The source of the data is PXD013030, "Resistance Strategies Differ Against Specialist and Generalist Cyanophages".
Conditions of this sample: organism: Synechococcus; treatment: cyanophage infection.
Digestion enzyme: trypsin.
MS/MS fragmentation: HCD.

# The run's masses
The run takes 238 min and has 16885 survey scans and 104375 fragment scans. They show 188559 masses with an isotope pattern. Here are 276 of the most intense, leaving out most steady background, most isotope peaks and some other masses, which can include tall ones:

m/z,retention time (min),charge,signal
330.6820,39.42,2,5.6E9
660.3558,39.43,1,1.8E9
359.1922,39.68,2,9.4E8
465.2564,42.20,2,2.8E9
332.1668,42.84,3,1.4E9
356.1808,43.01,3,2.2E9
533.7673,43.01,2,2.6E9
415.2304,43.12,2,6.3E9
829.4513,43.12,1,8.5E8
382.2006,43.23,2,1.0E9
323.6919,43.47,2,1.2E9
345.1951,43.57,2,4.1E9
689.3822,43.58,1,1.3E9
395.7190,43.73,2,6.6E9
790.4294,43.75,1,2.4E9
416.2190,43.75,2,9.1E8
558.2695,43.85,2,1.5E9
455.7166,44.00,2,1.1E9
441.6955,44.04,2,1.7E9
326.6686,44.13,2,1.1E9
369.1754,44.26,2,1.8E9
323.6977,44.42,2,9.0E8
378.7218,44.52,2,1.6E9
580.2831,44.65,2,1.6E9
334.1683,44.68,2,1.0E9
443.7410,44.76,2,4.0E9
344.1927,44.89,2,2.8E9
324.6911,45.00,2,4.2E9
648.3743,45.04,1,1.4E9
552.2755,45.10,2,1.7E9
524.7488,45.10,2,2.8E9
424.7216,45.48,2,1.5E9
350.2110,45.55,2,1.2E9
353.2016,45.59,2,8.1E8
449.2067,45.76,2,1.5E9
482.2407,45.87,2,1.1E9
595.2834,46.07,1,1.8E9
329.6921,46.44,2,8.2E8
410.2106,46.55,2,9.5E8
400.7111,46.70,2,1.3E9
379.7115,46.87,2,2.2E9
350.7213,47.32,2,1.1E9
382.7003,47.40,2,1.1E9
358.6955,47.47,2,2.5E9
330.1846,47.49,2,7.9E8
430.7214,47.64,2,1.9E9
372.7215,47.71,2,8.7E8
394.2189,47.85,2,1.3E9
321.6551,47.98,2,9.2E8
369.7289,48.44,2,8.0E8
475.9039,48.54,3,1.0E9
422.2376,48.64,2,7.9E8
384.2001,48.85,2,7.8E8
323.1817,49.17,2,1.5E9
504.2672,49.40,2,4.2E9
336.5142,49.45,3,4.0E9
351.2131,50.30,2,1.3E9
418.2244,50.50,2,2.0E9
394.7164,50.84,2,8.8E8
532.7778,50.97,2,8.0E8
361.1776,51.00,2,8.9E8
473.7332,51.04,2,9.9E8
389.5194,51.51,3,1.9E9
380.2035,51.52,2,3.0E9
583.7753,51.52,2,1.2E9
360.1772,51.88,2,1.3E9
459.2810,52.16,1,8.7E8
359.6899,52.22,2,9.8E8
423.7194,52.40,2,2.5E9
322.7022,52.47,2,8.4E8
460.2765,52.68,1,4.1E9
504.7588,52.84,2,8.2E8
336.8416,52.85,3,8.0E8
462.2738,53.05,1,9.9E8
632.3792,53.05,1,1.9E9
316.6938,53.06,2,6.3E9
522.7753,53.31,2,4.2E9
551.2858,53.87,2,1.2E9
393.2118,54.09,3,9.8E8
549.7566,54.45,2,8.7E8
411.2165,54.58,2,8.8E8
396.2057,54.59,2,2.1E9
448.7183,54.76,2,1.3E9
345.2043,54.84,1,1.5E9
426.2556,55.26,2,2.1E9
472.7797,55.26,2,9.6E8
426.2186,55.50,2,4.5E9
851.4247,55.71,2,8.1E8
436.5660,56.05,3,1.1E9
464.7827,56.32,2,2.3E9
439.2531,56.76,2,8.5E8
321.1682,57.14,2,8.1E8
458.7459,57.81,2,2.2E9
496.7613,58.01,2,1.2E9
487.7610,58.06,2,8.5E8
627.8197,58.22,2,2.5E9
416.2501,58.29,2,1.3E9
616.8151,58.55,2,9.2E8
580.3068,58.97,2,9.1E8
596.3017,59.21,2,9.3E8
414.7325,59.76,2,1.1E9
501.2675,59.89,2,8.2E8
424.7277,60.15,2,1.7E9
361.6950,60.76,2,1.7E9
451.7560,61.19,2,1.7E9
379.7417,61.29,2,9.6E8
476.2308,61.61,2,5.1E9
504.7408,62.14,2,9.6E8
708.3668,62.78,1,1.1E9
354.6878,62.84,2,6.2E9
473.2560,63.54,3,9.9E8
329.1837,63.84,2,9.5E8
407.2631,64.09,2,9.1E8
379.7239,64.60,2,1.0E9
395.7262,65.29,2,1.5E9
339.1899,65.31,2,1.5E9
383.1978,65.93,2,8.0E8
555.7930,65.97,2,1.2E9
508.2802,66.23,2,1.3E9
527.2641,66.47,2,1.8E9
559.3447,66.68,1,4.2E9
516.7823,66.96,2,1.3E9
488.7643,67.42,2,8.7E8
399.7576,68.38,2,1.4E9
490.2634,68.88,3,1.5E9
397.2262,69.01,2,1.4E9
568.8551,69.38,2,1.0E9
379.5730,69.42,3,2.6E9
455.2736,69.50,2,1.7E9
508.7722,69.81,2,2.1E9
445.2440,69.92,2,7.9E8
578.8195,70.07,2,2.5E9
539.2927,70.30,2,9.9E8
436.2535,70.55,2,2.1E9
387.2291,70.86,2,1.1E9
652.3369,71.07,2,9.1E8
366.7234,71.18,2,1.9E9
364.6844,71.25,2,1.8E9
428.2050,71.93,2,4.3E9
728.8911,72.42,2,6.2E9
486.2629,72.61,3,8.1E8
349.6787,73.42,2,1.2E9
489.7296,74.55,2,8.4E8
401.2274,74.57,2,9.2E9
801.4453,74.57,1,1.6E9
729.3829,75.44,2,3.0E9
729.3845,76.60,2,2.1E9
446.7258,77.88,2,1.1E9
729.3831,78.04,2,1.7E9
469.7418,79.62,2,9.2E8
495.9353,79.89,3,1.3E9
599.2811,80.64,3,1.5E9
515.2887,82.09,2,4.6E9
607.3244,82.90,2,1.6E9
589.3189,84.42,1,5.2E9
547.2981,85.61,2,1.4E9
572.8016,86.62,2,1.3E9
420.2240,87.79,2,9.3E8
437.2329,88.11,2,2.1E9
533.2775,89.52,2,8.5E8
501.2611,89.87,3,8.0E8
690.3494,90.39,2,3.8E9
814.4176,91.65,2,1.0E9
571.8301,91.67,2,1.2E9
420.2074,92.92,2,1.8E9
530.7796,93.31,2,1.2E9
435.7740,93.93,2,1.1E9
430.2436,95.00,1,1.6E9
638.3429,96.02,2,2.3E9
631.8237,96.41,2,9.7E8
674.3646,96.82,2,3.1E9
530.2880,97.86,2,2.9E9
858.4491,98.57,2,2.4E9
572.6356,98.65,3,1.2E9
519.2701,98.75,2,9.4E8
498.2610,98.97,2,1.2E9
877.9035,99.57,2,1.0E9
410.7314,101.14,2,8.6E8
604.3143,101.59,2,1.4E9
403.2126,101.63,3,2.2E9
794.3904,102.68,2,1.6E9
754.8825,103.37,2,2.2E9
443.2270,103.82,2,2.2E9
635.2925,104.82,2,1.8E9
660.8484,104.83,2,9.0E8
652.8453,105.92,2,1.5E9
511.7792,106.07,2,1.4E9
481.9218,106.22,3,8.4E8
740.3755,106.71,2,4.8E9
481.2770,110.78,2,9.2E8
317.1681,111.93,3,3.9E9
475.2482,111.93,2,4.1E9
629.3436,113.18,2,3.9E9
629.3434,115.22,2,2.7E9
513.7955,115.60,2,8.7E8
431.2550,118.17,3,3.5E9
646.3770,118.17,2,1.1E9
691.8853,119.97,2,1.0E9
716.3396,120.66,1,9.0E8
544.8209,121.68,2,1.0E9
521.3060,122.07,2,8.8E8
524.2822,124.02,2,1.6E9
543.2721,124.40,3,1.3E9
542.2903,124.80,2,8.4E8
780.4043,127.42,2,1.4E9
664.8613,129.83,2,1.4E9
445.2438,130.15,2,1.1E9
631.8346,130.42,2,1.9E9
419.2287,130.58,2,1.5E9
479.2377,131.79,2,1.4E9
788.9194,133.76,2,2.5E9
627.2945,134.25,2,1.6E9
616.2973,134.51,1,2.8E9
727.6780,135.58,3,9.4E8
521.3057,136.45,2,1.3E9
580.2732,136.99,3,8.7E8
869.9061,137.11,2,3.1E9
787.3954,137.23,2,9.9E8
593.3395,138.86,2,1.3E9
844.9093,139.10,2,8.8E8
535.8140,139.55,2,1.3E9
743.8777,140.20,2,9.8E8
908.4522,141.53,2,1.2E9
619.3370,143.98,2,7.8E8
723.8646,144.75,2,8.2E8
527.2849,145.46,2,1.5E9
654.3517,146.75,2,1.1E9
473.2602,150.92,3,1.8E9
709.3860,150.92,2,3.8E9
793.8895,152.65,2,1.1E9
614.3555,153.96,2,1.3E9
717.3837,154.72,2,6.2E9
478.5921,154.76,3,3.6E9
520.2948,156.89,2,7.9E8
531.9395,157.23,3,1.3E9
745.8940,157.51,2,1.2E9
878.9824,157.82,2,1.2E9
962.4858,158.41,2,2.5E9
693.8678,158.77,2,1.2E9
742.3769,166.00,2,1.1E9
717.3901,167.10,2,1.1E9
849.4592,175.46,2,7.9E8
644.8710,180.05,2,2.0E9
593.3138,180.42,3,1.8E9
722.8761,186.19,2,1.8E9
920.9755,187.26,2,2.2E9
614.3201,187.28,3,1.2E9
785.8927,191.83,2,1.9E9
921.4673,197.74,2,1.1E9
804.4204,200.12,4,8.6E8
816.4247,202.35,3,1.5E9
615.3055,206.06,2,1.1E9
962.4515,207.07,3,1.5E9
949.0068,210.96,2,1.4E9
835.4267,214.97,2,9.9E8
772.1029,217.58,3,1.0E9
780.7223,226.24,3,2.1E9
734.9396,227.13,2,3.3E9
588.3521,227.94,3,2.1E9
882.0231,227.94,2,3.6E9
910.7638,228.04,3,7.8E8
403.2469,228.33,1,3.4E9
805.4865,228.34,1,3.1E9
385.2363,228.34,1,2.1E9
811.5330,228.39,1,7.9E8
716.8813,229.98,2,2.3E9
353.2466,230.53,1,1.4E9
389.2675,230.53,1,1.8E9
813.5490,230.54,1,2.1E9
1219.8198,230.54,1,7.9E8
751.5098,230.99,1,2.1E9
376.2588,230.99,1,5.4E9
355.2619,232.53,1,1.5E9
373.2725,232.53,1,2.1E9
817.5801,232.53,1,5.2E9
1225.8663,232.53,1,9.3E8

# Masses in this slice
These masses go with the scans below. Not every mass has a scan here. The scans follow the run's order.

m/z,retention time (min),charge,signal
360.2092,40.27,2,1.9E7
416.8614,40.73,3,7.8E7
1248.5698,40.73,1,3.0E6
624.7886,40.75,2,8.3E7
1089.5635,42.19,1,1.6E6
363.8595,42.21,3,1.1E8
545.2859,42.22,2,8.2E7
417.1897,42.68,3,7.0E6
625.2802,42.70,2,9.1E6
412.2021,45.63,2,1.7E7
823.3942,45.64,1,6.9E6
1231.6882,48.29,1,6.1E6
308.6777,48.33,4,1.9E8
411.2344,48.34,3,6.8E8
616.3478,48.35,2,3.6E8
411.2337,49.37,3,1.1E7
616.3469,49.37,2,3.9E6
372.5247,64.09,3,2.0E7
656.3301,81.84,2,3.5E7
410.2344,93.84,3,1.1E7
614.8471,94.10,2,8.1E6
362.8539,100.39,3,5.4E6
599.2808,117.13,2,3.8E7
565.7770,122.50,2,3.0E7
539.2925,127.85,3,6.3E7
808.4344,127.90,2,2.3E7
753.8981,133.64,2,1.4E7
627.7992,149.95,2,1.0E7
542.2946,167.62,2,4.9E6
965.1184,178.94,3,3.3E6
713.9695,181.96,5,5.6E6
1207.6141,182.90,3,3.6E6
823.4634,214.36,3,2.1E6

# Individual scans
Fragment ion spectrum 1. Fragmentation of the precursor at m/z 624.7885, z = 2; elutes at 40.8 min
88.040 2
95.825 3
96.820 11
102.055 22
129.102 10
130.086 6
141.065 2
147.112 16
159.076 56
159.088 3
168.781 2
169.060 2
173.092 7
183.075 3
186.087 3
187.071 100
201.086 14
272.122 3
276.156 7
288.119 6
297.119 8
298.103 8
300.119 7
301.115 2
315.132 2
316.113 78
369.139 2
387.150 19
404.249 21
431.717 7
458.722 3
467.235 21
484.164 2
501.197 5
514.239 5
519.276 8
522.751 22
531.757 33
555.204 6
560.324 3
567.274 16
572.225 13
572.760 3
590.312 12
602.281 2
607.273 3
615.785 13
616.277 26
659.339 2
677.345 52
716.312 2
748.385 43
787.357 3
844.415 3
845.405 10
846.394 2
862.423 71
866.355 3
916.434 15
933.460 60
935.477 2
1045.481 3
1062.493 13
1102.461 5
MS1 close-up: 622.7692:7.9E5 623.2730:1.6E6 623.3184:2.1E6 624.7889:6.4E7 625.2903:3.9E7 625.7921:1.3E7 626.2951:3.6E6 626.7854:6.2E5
Explained peaks:
y1+ +K	147.112
y2+ +E	276.156
y3+ +K	404.249
y4+ +D	519.276
y5+ +A	590.312
y6+ +S	677.345
y7+ +A	748.385
y8+ +N	862.423
y8++	431.717
y9+ +A	933.460
y9++	467.235
y10++ +E	531.757
y11++ +A	567.274
b2+ +DA	187.071
b3+ +E	316.113
b4+ +A	387.150
b5+ +N	501.197
b6+ +A	572.225
b11+	1102.461
y1-H2O+	129.102
y1-NH3+	130.086
y6-H2O+	659.339
y8-H2O+	844.415
y8-NH3+	845.405
y9-NH3+	916.434
y9-NH3++	458.722
y10-NH3+	1045.481
y10-H2O++	522.751
b2-H2O+	169.060
b3-H2O+	298.103
b4-H2O+	369.139
b5-NH3+	484.164
b6-NH3+	555.204
a1+	88.040
a2+	159.076
a3+	288.119
precursor-H2O++	615.785
precursor-NH3++	616.277
int(AE-CO)	173.092
int(AE-H2O)	183.075
int(AN)	186.087
int(AE)	201.086
int(AEA)	272.122
imm. E	102.055
Hits: {"DAEANASADKEK": "99%"}

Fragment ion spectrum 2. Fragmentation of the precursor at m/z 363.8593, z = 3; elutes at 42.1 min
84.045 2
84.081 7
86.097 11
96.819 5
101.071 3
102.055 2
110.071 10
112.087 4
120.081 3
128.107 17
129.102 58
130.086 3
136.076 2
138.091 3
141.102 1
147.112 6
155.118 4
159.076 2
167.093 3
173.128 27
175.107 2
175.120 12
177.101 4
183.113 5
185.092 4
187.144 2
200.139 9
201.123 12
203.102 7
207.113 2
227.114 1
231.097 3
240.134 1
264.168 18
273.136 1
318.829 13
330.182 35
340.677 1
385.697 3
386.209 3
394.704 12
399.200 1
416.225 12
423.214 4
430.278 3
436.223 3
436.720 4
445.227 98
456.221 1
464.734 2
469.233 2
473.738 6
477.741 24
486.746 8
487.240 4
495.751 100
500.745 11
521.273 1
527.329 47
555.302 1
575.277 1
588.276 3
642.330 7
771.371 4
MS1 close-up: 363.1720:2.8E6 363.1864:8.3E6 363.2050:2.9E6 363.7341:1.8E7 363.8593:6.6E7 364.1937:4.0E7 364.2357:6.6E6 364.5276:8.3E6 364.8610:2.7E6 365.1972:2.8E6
Explained peaks:
y1+ +R	175.120
y4+ +PGS	416.225
y6++ +SR	330.182
y7++ +E	394.704
y8++ +T	445.227
y9++ +T	495.751
b2+ +VT	201.123
y4-NH3+	399.200
y5-NH3+	555.302
y6-NH3+	642.330
y7-NH3+	771.371
y7-H2O++	385.697
y8-H2O++	436.223
y9-H2O++	486.746
y9-NH3++	487.240
b2-H2O+	183.113
a2+	173.128
int(TT-CO)	175.107
int(TT-H2O)	185.092
int(TT)	203.102
int(TE)	231.097
imm. E-H2O	84.045
imm. E	102.055
imm. R-NH3	112.087
y8-H2O++ 13C	436.720
Hits: {"VTTESRPGSR": "99%"}

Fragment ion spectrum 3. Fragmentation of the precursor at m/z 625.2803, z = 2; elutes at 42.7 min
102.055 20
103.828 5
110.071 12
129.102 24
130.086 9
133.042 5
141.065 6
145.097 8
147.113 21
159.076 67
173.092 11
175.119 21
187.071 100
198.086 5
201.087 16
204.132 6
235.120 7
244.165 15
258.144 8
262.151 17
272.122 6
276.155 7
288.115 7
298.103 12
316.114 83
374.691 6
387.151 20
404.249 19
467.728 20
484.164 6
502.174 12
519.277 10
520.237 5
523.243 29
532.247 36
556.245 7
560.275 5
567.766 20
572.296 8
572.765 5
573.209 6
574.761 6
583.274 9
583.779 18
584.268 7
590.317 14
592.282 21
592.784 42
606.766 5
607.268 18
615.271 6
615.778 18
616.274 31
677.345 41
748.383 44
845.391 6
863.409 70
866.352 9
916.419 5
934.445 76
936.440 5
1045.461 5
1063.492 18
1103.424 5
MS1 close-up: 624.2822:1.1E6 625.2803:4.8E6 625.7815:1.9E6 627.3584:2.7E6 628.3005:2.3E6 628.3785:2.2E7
Relative to scan 1, the neutral mass is about 0.98 Da heavier. The peaks in common include that scan's b4+, y1+, y2+, y3+, y4+, y5+, y6+ and y7+. Moved by the same mass, divided by the ion's charge: scan 1's b5+ to 502.174, b6+ to 573.209, y8+ to 863.409, y9+ to 934.445, y9++ to 467.728.
Explained peaks:
y1+ +K	147.113
y2+ +E	276.155
y3+ +K	404.249
y4+ +D	519.277
y5+ +A	590.317
y6+ +S	677.345
y7+ +A	748.383
y7++	374.691
y8+ +N(deam)	863.409
y9+ +A	934.445
y9++	467.728
y10+ +E	1063.492
y10++	532.247
y11++ +A	567.766
b2+ +DA	187.071
b3+ +E	316.114
b4+ +A	387.151
b5+ +N(deam)	502.174
b6+ +A	573.209
y1-H2O+	129.102
y1-NH3+	130.086
y2-H2O+	258.144
y8-H2O+	845.391
y10-H2O++	523.243
b3-H2O+	298.103
b5-H2O+	484.164
a2+	159.076
a3+	288.115
precursor-H2O++	616.274
int(AE-CO)	173.092
int(AE)	201.087
int(AEA)	272.122
imm. E	102.055
Hits: {"DAEAN(deam)ASADKEK": "99%"}

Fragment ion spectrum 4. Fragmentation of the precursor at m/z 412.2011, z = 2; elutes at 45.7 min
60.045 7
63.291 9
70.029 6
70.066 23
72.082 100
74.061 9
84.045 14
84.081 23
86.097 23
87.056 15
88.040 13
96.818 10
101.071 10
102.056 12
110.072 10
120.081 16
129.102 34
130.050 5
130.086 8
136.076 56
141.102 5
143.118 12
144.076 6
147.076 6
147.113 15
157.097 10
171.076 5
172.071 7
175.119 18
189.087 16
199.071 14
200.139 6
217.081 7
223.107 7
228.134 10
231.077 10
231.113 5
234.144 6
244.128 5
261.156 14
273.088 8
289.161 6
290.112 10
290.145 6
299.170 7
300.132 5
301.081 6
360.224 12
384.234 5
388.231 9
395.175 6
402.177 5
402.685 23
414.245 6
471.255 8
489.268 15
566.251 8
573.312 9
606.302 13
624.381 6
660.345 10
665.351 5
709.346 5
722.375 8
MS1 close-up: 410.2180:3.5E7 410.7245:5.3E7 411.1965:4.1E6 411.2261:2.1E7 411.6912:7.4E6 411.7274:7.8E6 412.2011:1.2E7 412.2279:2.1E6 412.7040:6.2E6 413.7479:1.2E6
Explained peaks:
y1+ +K	147.113
y2+ +N	261.156
y3+ +V	360.224
y4+ +E	489.268
y6+ +GY	709.346
b2+ +NG	172.071
y1-H2O+	129.102
y1-NH3+	130.086
y2-NH3+	244.128
y4-H2O+	471.255
a1+	87.056
a2+	144.076
imm. V	72.082
imm. E-H2O	84.045
imm. K-NH3	84.081
imm. E	102.056
imm. Y	136.076
Hits: {"NGYEVNK": "99%"}

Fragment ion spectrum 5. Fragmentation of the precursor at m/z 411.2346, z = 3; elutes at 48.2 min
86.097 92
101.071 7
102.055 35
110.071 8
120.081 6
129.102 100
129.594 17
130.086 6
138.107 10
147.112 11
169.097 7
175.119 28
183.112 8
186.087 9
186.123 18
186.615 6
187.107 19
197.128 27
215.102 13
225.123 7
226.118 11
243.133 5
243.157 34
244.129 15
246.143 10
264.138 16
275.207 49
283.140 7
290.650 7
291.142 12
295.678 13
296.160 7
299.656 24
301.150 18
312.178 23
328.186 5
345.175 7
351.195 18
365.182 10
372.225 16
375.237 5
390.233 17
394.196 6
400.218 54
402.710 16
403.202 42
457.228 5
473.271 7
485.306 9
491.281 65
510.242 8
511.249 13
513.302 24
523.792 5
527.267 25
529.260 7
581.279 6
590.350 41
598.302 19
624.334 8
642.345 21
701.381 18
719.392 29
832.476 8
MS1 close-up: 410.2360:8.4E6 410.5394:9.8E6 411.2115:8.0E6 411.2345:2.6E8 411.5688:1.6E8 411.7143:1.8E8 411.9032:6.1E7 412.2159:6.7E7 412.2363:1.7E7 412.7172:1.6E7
Explained peaks:
y1+ +K	147.112
y2+ +K	275.207
y2++	138.107
y3+ +D	390.233
y4+ +T	491.281
y4++	246.143
y5+ +V	590.350
y5++	295.678
y6+ +E	719.392
y7+ +I	832.476
y9++ +DV	523.792
b2+ +GK	186.123
b3+ +D	301.150
b4+ +V	400.218
b5+ +I	513.302
b6+ +E	642.345
y1-H2O+	129.102
y1-NH3+	130.086
y2-NH3++	129.594
y3-H2O+	372.225
y3-H2O++	186.615
y3-NH3++	187.107
y4-H2O+	473.271
y6-H2O+	701.381
y6-H2O++	351.195
b2-NH3+	169.097
b3-H2O+	283.140
b6-H2O+	624.334
a5+	485.306
int(DV)	215.102
int(IE-H2O)	225.123
int(IE)	243.133
int(KD)	244.129
int(DVI)	328.186
int(TDK)	345.175
int(DVIE)	457.228
imm. L/I	86.097
imm. E	102.055
Hits: {"GKDVIEVTDKK": "99%"}

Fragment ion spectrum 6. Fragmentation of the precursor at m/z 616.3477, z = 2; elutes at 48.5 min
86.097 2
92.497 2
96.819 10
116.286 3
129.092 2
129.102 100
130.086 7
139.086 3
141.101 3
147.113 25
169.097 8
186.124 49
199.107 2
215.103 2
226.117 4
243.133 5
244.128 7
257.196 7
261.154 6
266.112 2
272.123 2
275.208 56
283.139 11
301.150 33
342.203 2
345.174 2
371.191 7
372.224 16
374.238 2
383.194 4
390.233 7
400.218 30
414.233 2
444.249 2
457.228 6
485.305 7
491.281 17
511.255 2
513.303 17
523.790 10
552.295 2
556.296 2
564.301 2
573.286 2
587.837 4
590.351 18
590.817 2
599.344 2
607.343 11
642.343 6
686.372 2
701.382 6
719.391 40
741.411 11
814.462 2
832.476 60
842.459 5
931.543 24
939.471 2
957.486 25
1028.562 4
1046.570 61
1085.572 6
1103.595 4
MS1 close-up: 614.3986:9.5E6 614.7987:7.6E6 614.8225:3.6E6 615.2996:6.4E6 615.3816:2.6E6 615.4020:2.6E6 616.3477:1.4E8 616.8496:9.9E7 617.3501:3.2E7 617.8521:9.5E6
The same neutral mass as scan 5, in a different charge state and at about the same time. Shared peaks include that scan's y1+, y2+, y3+, y4+, y5+, y6+, y7+ and y9++.
Explained peaks:
y1+ +K	147.113
y2+ +K	275.208
y3+ +D	390.233
y4+ +T	491.281
y5+ +V	590.351
y6+ +E	719.391
y7+ +I	832.476
y8+ +V	931.543
y9+ +D	1046.570
y9++	523.790
y10++ +K	587.837
b2+ +GK	186.124
b3+ +D	301.150
b4+ +V	400.218
b5+ +I	513.303
b6+ +E	642.343
b7+ +V	741.411
b8+ +T	842.459
b9+ +D	957.486
b10+ +K	1085.572
y1-H2O+	129.102
y1-NH3+	130.086
y2-H2O+	257.196
y3-H2O+	372.224
y6-H2O+	701.382
y7-H2O+	814.462
y9-H2O+	1028.562
b2-NH3+	169.097
b3-H2O+	283.139
b4-NH3+	383.194
b9-H2O+	939.471
a5+	485.305
precursor-H2O++	607.343
int(DV)	215.103
int(IE)	243.133
int(KD)	244.128
int(VIE)	342.203
int(TDK)	345.174
int(DVIE)	457.228
imm. L/I	86.097
Hits: {"GKDVIEVTDKK": "99%"}

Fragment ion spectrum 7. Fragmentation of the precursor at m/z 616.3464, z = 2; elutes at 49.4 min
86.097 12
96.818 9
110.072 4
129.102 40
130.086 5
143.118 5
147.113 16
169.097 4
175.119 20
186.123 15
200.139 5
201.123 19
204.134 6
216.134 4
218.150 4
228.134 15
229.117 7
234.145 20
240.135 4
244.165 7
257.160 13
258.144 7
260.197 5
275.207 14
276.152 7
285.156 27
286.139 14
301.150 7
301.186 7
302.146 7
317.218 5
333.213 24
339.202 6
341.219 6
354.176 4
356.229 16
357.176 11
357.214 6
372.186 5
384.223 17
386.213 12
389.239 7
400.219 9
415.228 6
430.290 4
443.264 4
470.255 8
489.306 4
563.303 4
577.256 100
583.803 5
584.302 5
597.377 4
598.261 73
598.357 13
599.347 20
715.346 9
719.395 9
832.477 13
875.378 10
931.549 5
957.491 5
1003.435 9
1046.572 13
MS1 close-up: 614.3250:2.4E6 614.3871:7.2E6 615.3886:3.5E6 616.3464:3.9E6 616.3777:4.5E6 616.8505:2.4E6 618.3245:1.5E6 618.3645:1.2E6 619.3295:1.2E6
Same precursor as scan 6. Recurring here: scan 6's b4+, b9+, y1+, y2+, y6+, y7+, y8+ and y9+.
Explained peaks:
y1+ +K	147.113
y2+ +K	275.207
y6+	719.395
y7+ +I	832.477
y8+ +V	931.549
y9+ +D	1046.572
b2+ +GK	186.123
b3+ +D	301.150
b4+ +V	400.219
b9+	957.491
y1-H2O+	129.102
y1-NH3+	130.086
b2-NH3+	169.097
imm. L/I	86.097
Hits: {"GKDVIEVTDKK": "99%"}

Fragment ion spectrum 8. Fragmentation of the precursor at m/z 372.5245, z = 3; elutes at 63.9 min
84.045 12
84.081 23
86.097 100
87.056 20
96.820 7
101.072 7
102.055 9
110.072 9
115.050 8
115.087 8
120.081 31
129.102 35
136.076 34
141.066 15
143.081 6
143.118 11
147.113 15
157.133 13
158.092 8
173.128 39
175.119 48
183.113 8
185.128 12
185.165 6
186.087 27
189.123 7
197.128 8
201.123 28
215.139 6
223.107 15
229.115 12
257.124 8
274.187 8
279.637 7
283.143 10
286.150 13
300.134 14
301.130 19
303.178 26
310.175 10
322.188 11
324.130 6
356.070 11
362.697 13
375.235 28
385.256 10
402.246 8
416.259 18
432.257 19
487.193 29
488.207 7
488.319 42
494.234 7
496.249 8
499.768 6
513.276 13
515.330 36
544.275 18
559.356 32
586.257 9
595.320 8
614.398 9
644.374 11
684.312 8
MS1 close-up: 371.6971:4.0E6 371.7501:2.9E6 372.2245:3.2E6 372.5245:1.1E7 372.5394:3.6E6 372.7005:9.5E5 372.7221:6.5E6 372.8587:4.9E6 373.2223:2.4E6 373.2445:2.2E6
Explained peaks:
y1+ +R	175.119
y2+ +Q	303.178
y3+ +L	416.259
b2+ +YH	301.130
b4+ +AD	487.193
b5+ +V	586.257
y1-NH3+	158.092
y2-NH3+	286.150
y4-NH3+	513.276
int(HAD)	324.130
imm. Q-NH3	84.045
imm. L/I	86.097
imm. N	87.056
imm. Q	101.072
imm. H	110.072
imm. Y	136.076
Hits: {"YHADVNLQR": "99%"}
Likely co-fragmented peptide: GGAALSIR, charge 2, m/z 372.72; its peaks: b2+ 115.050, b3+ 186.087, b4+ 257.124, y3+ 375.235, y4+ 488.319, y5+ 559.356

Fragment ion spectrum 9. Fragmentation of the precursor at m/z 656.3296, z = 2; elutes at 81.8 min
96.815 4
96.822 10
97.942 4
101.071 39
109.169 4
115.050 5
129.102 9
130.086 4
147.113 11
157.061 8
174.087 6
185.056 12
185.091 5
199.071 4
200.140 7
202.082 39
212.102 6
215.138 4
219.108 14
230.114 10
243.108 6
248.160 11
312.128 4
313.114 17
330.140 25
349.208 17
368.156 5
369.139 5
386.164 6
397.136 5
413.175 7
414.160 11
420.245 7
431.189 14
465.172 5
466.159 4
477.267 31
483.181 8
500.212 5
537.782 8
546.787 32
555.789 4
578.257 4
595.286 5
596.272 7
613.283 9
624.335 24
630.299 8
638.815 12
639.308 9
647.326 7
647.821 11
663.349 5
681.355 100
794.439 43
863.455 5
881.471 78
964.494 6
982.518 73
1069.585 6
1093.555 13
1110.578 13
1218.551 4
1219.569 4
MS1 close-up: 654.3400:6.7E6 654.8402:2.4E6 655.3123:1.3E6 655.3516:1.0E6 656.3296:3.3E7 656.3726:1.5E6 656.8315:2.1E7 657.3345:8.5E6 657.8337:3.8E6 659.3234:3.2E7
Explained peaks:
y1+ +K	147.113
y2+ +T	248.160
y3+ +T	349.208
y4+ +A	420.245
y5+ +G	477.267
y6+ +F	624.335
y7+ +G	681.355
y8+ +L	794.439
y9+ +S	881.471
y10+ +T	982.518
y11+ +Q	1110.578
y11++	555.789
b2+ +SN	202.082
b3+ +Q	330.140
b4+ +T	431.189
y1-H2O+	129.102
y1-NH3+	130.086
y7-H2O+	663.349
y9-H2O+	863.455
y11-NH3+	1093.555
y11-H2O++	546.787
b2-NH3+	185.056
b3-H2O+	312.128
b3-NH3+	313.114
b4-H2O+	413.175
b4-NH3+	414.160
b5-H2O+	500.212
a2+	174.087
precursor-H2O++	647.326
precursor-NH3++	647.821
int(QT-H2O)	212.102
int(QT)	230.114
int(NQ)	243.108
imm. Q	101.071
Hits: {"SNQTSLGFGATTK": "99%"}

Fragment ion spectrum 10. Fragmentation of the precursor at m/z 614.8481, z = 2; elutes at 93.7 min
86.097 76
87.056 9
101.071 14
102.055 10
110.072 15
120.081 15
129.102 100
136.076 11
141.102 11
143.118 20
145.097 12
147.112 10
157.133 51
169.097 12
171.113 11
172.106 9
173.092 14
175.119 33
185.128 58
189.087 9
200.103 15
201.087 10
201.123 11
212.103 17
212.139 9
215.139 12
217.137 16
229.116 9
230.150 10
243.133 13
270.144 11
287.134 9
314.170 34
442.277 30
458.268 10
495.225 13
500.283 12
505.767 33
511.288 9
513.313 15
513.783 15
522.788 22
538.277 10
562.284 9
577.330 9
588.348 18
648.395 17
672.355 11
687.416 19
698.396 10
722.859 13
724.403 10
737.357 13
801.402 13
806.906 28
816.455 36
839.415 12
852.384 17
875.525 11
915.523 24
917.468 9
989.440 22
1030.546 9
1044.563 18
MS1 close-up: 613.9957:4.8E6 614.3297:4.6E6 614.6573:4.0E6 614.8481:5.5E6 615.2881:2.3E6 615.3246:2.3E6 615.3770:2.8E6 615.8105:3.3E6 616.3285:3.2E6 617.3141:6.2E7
Explained peaks:
y1+ +R	175.119
y5+	588.348
y6+ +V	687.416
y7+ +E	816.455
y8+ +V	915.523
y8++	458.268
y9+ +E	1044.563
y9++	522.788
b2+ +AL	185.128
b3+ +E	314.170
y4-NH3+	500.283
y9-H2O++	513.783
a2+	157.133
imm. L/I	86.097
imm. E	102.055
Hits: {"ALEVEVADKVR": "99%"}

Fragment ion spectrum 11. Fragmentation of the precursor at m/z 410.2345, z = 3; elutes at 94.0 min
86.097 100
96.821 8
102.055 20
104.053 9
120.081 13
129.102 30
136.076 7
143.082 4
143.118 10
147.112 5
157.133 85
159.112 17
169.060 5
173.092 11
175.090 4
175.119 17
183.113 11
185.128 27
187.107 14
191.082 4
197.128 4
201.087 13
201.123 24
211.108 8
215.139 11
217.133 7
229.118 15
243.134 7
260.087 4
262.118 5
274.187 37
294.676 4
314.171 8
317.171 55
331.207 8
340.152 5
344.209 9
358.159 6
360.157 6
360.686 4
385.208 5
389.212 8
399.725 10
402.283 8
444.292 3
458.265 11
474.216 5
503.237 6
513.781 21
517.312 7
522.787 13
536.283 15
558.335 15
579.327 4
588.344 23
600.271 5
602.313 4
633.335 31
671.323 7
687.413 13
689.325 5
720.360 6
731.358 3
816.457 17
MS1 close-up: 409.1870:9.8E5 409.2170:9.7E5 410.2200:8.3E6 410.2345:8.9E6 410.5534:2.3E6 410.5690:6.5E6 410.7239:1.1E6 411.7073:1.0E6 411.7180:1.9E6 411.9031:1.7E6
The same neutral mass as scan 10, in a different charge state and at about the same time. Shared peaks include that scan's b2+, b3+, y1+, y5+, y6+, y7+, y8++ and y9++.
Explained peaks:
y1+ +R	175.119
y2+ +V	274.187
y3+ +K	402.283
y4+ +D	517.312
y5+ +A	588.344
y5++	294.676
y6+ +V	687.413
y6++	344.209
y7+ +E	816.457
y8++ +V	458.265
y9++ +E	522.787
y10++ +L	579.327
b2+ +AL	185.128
b3+ +E	314.171
y7-H2O++	399.725
y9-H2O++	513.781
a2+	157.133
int(EV-CO)	201.123
int(EV-H2O)	211.108
int(LE-CO)	215.139
int(EV)	229.118
int(LE)	243.134
int(EVE-H2O)	340.152
int(EVE)	358.159
imm. L/I	86.097
imm. E	102.055
Hits: {"ALEVEVADKVR": "99%"}

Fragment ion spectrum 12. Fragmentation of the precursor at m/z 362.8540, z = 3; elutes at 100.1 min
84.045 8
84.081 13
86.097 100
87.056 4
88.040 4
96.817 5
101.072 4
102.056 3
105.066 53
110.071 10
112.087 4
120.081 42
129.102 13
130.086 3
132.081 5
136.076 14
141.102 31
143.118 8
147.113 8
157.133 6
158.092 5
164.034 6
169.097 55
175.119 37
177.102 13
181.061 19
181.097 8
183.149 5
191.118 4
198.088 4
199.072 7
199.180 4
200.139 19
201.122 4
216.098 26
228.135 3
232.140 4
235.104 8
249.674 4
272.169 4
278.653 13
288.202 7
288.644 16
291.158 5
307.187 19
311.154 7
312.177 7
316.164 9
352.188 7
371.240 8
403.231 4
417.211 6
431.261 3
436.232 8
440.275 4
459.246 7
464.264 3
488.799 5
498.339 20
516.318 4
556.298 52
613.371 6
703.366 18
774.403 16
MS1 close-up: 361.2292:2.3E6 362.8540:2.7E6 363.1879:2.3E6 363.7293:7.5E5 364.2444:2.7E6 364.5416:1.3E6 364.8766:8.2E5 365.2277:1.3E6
Explained peaks:
y1+ +R	175.119
y2+ +H	312.177
y3+ +F	459.246
y4+ +P	556.298
y4++	278.653
y5+ +F	703.366
y5++	352.188
y6+ +A	774.403
y7++ +P	436.232
y7+++	291.158
b2+ +SQ	216.098
y1-NH3+	158.092
b2-H2O+	198.088
b2-NH3+	199.072
int(PAF)	316.164
imm. Q-NH3	84.045
imm. Q	101.072
imm. H	110.071
imm. R-NH3	112.087
imm. F	120.081
Hits: {"SQPAFPFHR": "99%"}

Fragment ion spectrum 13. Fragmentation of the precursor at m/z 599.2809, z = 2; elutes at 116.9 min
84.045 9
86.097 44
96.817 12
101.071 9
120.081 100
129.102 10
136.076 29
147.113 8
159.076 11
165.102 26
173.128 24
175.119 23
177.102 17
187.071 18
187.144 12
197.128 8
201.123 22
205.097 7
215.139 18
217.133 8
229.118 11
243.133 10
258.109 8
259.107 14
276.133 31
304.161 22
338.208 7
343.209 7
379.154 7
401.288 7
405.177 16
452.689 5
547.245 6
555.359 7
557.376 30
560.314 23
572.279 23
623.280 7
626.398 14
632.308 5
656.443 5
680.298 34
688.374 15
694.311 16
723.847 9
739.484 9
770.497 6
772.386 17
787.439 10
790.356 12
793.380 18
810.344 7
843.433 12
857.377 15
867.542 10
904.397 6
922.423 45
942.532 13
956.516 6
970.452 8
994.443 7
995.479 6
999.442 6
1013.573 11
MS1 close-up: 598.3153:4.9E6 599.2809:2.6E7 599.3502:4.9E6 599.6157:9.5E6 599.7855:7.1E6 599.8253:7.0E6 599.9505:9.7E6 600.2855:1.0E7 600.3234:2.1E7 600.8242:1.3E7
Explained peaks:
y1+ +R	175.119
y2+ +E	304.161
y5+ +GFD	623.280
y6+ +G	680.298
y7+ +L	793.380
y8+ +E	922.423
b2+ +FQ	276.133
b3+ +E	405.177
b6+ +LGG	632.308
b2-NH3+	259.107
imm. E-H2O	84.045
imm. L/I	86.097
imm. Q	101.071
imm. F	120.081
Hits: {"FQELGGFDER": "99%"}

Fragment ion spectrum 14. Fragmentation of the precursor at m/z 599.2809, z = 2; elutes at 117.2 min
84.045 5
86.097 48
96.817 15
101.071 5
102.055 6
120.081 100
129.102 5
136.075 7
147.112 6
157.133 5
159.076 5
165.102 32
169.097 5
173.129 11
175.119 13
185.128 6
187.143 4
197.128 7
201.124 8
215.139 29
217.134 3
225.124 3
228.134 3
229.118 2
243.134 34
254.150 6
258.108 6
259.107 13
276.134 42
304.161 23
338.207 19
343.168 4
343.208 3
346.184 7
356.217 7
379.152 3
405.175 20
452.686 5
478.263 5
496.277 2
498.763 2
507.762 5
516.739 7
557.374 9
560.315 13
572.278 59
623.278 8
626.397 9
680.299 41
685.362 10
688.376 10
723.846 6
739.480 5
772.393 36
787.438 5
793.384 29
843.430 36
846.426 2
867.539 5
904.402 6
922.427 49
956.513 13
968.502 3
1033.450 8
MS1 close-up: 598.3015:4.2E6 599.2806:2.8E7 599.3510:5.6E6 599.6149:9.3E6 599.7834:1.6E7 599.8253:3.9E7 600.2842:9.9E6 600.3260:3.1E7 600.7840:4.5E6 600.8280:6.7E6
The same precursor as scan 13 and at about the same time. Shared peaks include that scan's b2+, b3+, y1+, y2+, y5+, y6+, y7+ and y8+.
Explained peaks:
y1+ +R	175.119
y2+ +E	304.161
y5+ +GFD	623.278
y6+ +G	680.299
y7+ +L	793.384
y8+ +E	922.427
b2+ +FQ	276.134
b3+ +E	405.175
y9-NH3+	1033.450
y9-H2O++	516.739
b2-NH3+	259.107
int(LGG)	228.134
int(QE)	258.108
imm. E-H2O	84.045
imm. L/I	86.097
imm. Q	101.071
imm. E	102.055
imm. F	120.081
Hits: {"FQELGGFDER": "99%"}
Likely co-fragmented peptide: ELLASLPEGNR, charge 2, m/z 599.83; its peaks: b2+ 243.134, y3+ 346.184, b3+ 356.217, y5+ 572.278, y6+ 685.362, y7+ 772.393, y8+ 843.430, y9+ 956.513

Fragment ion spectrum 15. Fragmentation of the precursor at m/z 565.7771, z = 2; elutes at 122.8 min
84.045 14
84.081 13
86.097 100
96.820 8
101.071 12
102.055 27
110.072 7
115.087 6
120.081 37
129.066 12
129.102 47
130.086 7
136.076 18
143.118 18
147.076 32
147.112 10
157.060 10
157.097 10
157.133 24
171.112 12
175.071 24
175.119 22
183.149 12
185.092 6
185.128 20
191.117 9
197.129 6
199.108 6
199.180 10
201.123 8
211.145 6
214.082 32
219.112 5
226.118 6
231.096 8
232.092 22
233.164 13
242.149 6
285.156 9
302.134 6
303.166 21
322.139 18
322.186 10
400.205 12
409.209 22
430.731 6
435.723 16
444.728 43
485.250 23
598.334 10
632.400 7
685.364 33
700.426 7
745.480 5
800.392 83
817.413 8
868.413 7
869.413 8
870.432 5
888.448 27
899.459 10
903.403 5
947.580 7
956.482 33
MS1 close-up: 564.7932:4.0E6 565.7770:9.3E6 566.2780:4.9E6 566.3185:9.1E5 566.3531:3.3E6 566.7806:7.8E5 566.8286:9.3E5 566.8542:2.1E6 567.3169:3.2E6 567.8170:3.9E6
Explained peaks:
y1+ +R	175.119
y2+ +F	322.186
y3+ +Y	485.250
y4+ +L	598.334
y5+ +S	685.364
y6+ +D	800.392
y7+ +V	899.459
y8+ +G	956.482
b2+ +SS	175.071
b3+ +G	232.092
b2-H2O+	157.060
b3-H2O+	214.082
a2+	147.076
int(GV-CO)	129.102
int(GV)	157.097
int(SL)	201.123
int(VDS)	302.134
imm. L/I	86.097
imm. F	120.081
imm. Y	136.076
Hits: {"SSGVDSLYFR": "99%"}

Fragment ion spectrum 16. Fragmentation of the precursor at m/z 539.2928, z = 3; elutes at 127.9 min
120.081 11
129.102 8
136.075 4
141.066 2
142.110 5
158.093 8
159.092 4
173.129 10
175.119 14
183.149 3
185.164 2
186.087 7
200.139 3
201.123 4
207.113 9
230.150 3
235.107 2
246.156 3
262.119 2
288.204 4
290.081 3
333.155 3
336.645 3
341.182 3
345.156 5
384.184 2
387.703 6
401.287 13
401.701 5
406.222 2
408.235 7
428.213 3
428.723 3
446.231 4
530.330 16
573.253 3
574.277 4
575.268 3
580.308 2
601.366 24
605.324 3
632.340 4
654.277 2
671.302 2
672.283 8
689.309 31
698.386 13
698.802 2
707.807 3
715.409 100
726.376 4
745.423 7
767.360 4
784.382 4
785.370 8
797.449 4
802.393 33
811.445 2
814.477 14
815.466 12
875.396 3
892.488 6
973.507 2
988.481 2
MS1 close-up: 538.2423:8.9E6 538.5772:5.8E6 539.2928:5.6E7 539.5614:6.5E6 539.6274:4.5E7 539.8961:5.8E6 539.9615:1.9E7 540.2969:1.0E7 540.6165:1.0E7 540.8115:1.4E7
Explained peaks:
y1+ +R	175.119
y2+ +L	288.204
y3+ +L	401.287
y4+ +E	530.330
y5+ +A	601.366
y6+ +N	715.409
y7+ +V	814.477
b2+ +TK	230.150
b5+ +DTE	575.268
b6+ +N	689.309
b6++	345.156
b7+ +L	802.393
b7++	401.701
y1-NH3+	158.093
y6-NH3+	698.386
y7-NH3+	797.449
b4-H2O+	428.213
b6-H2O+	671.302
b6-NH3+	672.283
b6-NH3++	336.645
b7-H2O+	784.382
b7-NH3+	785.370
int(NA)	186.087
Hits: {"TKDTENLVNAELLR": "98%"}

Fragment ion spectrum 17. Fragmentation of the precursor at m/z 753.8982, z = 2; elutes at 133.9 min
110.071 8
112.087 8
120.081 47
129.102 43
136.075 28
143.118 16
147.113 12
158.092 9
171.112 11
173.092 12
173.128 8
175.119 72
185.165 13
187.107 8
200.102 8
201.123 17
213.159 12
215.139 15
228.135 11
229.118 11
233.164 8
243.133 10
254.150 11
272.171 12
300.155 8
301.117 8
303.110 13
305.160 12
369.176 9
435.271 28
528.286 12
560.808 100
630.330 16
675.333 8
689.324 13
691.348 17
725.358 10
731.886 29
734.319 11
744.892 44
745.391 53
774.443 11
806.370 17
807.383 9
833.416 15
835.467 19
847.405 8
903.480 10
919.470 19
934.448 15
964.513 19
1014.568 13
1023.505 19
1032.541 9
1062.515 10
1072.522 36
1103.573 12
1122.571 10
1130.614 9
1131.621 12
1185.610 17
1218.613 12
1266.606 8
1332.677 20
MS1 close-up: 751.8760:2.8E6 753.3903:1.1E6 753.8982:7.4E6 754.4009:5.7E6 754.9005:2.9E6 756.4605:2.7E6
Explained peaks:
y1+ +R	175.119
y3+ +LF	435.271
y7+	835.467
y8+ +E	964.513
y9++ +R	560.808
b2+ +AT	173.092
b10+	1072.522
b11+ +L	1185.610
b12+ +F	1332.677
y1-NH3+	158.092
y2-NH3+	305.160
y10-NH3+	1218.613
b3-H2O+	254.150
b4-H2O+	369.176
precursor-H2O++	744.892
precursor-NH3++	745.391
int(GL-CO)	143.118
int(GL)	171.112
int(TV-CO)	173.128
int(TV)	201.123
int(LE-CO)	215.139
int(LE)	243.133
int(GLE)	300.155
imm. R-NH3	112.087
imm. F	120.081
Hits: {"ATVDRETGLELFR": "99%"}

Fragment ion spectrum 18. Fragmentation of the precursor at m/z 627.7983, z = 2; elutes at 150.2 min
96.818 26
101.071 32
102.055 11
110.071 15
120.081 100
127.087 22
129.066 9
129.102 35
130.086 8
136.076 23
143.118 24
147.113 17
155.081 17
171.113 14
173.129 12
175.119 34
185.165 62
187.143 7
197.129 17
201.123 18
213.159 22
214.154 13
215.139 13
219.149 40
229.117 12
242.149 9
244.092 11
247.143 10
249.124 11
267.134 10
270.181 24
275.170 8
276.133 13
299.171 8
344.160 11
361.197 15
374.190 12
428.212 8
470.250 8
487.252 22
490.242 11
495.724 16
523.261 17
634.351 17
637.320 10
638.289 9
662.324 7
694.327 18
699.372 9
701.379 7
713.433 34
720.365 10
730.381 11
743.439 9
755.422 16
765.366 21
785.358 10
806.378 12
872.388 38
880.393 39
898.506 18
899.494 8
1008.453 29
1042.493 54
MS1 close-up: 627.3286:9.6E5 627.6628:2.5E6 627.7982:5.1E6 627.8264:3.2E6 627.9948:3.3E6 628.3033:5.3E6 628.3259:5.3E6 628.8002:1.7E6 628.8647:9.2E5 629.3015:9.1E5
Explained peaks:
y1+ +R	175.119
y2+ +W	361.197
y3+ +E	490.242
y4+ +F	637.320
y5+ +G	694.327
y7+ +DA	880.393
y8+ +Q	1008.453
b2+ +VF	247.143
b7+	765.366
y8-H2O++	495.724
a2+	219.149
int(DAG)	244.092
int(AGF)	276.133
imm. Q	101.071
imm. E	102.055
imm. F	120.081
Hits: {"VFQDAGFEWR": "99%"}

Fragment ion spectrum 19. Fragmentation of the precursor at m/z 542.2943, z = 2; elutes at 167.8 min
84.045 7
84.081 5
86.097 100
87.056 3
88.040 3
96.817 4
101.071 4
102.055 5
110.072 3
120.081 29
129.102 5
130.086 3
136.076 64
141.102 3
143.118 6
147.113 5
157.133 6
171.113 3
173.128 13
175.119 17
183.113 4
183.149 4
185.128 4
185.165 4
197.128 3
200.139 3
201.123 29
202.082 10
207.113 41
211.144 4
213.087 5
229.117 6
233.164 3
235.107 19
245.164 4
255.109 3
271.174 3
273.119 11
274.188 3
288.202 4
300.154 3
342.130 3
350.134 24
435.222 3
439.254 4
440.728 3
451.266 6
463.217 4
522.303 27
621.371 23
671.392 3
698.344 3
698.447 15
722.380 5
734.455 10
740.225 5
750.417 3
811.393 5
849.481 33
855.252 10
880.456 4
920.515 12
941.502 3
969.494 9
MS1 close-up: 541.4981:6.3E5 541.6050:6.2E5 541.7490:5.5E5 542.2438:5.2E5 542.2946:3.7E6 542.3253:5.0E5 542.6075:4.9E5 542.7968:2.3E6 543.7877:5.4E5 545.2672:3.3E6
Explained peaks:
y1+ +R	175.119
y2+ +L	288.202
y3+ +Y	451.266
y4+ +A	522.303
y5+ +V	621.371
y6+ +L	734.455
y7+ +D	849.481
y8+ +A	920.515
b2+ +YA	235.107
b3+ +D	350.134
b4+ +L	463.217
y2-NH3+	271.174
a2+	207.113
a4+	435.222
int(VA-CO)	143.118
int(VA)	171.113
int(DL-CO)	201.123
int(DL)	229.117
int(ADL)	300.154
imm. L/I	86.097
imm. D	88.040
imm. Y	136.076
Hits: {"YADLVAYLR": "99%"}

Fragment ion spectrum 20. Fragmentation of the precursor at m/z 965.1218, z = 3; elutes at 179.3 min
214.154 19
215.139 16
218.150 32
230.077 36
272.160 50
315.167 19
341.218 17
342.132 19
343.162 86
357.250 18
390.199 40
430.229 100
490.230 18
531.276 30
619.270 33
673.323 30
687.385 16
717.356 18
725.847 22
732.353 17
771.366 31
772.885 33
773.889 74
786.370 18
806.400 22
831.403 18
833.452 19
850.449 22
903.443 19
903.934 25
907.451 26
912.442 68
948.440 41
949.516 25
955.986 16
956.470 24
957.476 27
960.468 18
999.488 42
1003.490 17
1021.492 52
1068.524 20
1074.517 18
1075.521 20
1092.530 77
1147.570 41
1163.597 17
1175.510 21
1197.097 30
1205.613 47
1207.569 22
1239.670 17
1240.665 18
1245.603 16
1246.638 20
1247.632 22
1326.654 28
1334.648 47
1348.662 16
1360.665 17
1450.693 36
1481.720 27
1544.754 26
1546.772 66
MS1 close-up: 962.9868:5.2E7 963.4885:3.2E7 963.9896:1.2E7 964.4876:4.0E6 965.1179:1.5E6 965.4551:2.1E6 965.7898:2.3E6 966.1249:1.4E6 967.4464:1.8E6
Explained peaks:
y4+	430.229
y5+ +T	531.276
y6+ +W	717.356
y7+ +N	831.403
y9+ +PA	999.488
b3+ +VLQ	341.218
b6+ +AFQ	687.385
b7+ +Y	850.449
b8+ +V	949.516
y3-H2O+	315.167
b10-NH3+	1147.570
Hits: {"VLQAFQYVQSNP(ox)DEVC(cam)PANWTPGEK": "30%", "another sequence or form": "70%"}

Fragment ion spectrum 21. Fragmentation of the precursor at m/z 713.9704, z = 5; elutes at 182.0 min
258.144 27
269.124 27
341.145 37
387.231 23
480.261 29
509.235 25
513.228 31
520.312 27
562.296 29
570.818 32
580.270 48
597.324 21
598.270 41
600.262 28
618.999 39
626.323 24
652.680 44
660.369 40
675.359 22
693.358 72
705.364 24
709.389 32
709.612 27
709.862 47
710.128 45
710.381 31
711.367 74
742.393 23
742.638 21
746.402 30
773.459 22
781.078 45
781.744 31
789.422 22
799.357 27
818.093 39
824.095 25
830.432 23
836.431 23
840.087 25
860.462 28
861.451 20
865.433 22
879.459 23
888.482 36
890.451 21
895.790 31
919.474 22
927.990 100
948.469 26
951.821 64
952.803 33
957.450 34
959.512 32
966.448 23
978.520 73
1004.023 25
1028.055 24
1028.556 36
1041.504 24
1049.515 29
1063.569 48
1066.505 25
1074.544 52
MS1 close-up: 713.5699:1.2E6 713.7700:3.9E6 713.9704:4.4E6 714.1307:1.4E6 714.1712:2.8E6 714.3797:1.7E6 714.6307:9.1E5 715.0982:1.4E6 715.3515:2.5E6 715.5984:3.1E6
Explained peaks:
y5+	660.369
y6+ +L	773.459
y6++	387.231
y7+ +D	888.482
y8+ +A	959.512
y8++	480.261
y9+ +D	1074.544
y16++	927.990
y16+++	618.999
y17++ +T	978.520
y17+++	652.680
y18++ +V	1028.055
y19++ +A	1063.569
y19+++	709.389
y21+++ +SQ	781.078
y24+++ +SEQ	895.790
y25+++ +A	919.474
y26+++ +P	951.821
b4+	341.145
b8+	711.367
b10+ +PA	879.459
b6-H2O+	509.235
b7-H2O+	580.270
b8-H2O+	693.358
b10-H2O+	861.451
b11-H2O+	948.469
int(SVA)	258.144
int(PASEQ)	513.228
int(PESVAL)	597.324
int(PASEQS)	600.262
y18++ 13C	1028.556
Hits: {"GGPESVALPASEQSQAVTPVKVEEVDADLEDLKR picked at isotope +2": "90%"}

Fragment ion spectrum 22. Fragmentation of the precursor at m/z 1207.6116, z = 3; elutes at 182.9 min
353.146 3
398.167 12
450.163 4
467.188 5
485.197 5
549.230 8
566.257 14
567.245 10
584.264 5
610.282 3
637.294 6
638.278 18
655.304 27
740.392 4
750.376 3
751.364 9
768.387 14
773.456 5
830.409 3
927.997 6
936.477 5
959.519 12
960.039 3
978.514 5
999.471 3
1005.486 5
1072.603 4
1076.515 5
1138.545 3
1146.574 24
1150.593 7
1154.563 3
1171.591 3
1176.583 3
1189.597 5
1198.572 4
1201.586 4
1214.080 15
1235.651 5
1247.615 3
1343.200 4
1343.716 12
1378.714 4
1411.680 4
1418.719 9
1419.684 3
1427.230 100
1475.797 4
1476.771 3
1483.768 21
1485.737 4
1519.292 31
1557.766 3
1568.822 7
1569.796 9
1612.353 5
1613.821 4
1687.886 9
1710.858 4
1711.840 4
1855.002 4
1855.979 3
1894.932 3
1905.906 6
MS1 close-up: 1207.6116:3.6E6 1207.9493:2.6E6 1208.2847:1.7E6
Explained peaks:
y6+	773.456
y8+ +AD	959.519
y16+	1855.002
y16++	927.997
y17++ +T	978.514
y24++	1343.200
y25++ +A	1378.714
y26++ +P	1427.230
y27++ +L	1483.768
y28++ +A	1519.292
y29++ +V	1568.822
y30++ +S	1612.353
y32+++ +PE	1150.593
b4+	398.167
b5+ +S	485.197
b6+ +V	584.264
b7+ +A	655.304
b8+ +L	768.387
b10+ +PA	936.477
y26-NH3++	1418.719
b5-H2O+	467.188
b6-H2O+	566.257
b7-H2O+	637.294
b8-H2O+	750.376
b11-H2O+	1005.486
a8+	740.392
Hits: {"(cam)-GGPESVALPASEQSQAVTPVKVEEVDADLEDLKR": "20%", "GGPE(cam)SVALPASEQSQAVTPVKVEEVDADLEDLKR": "15%", "another sequence or form": "65%"}
Localization is not certain.

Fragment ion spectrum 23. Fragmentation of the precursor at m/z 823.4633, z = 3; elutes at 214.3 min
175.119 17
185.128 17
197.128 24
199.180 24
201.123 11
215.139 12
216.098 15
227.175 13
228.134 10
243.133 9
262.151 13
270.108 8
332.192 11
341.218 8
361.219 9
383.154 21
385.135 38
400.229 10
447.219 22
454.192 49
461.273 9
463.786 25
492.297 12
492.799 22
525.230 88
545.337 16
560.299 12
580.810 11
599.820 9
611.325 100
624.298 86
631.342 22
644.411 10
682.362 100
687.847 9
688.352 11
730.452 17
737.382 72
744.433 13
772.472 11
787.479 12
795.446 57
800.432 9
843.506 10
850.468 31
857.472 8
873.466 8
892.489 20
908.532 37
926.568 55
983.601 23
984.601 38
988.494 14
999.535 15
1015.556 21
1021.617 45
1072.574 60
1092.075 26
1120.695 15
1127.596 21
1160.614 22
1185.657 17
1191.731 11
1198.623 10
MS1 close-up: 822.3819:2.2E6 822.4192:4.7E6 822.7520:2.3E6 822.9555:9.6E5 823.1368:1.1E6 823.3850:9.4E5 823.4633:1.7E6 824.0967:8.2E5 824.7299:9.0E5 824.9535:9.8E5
Explained peaks:
y1+ +R	175.119
y2+ +S	262.151
y3+ +V	361.219
y5+ +AL	545.337
y6+ +V	644.411
y7+ +Q	772.472
y8+ +A	843.506
y10+ +GD	1015.556
y11+ +G	1072.574
y12+ +L	1185.657
y18++	850.468
b2+ +LA	185.128
y19-NH3++	892.489
Hits: {"LALPVTATVASGSLLGGDAQVALVSR picked at isotope +2": "90%"}

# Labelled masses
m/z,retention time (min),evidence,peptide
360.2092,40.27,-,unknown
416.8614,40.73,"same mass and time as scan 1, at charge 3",DAEANASADKEK
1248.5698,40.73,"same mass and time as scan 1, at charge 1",DAEANASADKEK
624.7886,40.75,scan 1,DAEANASADKEK
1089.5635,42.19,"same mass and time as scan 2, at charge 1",VTTESRPGSR
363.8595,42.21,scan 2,VTTESRPGSR
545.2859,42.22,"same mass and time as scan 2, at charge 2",VTTESRPGSR
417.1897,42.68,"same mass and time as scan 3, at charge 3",DAEAN(deam)ASADKEK
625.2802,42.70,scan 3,DAEAN(deam)ASADKEK
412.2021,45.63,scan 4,NGYEVNK
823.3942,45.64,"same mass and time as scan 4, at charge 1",NGYEVNK
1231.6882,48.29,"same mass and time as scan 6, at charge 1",GKDVIEVTDKK
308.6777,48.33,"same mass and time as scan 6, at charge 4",GKDVIEVTDKK
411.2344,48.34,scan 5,GKDVIEVTDKK
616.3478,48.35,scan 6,GKDVIEVTDKK
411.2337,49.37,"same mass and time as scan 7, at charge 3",GKDVIEVTDKK
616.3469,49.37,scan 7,GKDVIEVTDKK
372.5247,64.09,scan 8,YHADVNLQR
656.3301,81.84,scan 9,SNQTSLGFGATTK
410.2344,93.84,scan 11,ALEVEVADKVR
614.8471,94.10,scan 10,ALEVEVADKVR
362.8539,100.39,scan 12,SQPAFPFHR
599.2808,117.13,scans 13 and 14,FQELGGFDER
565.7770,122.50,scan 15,SSGVDSLYFR
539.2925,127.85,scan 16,TKDTENLVNAELLR
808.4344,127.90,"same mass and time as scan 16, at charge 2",TKDTENLVNAELLR
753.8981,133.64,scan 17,ATVDRETGLELFR
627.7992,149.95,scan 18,VFQDAGFEWR
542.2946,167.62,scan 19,YADLVAYLR
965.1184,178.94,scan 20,VLQAFQYVQSNP(ox)DEVC(cam)PANWTPGEK (only a guess)
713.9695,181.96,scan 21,GGPESVALPASEQSQAVTPVKVEEVDADLEDLKR picked at isotope +2
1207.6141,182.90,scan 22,(cam)-GGPESVALPASEQSQAVTPVKVEEVDADLEDLKR (only a guess)
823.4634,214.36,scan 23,LALPVTATVASGSLLGGDAQVALVSR picked at isotope +2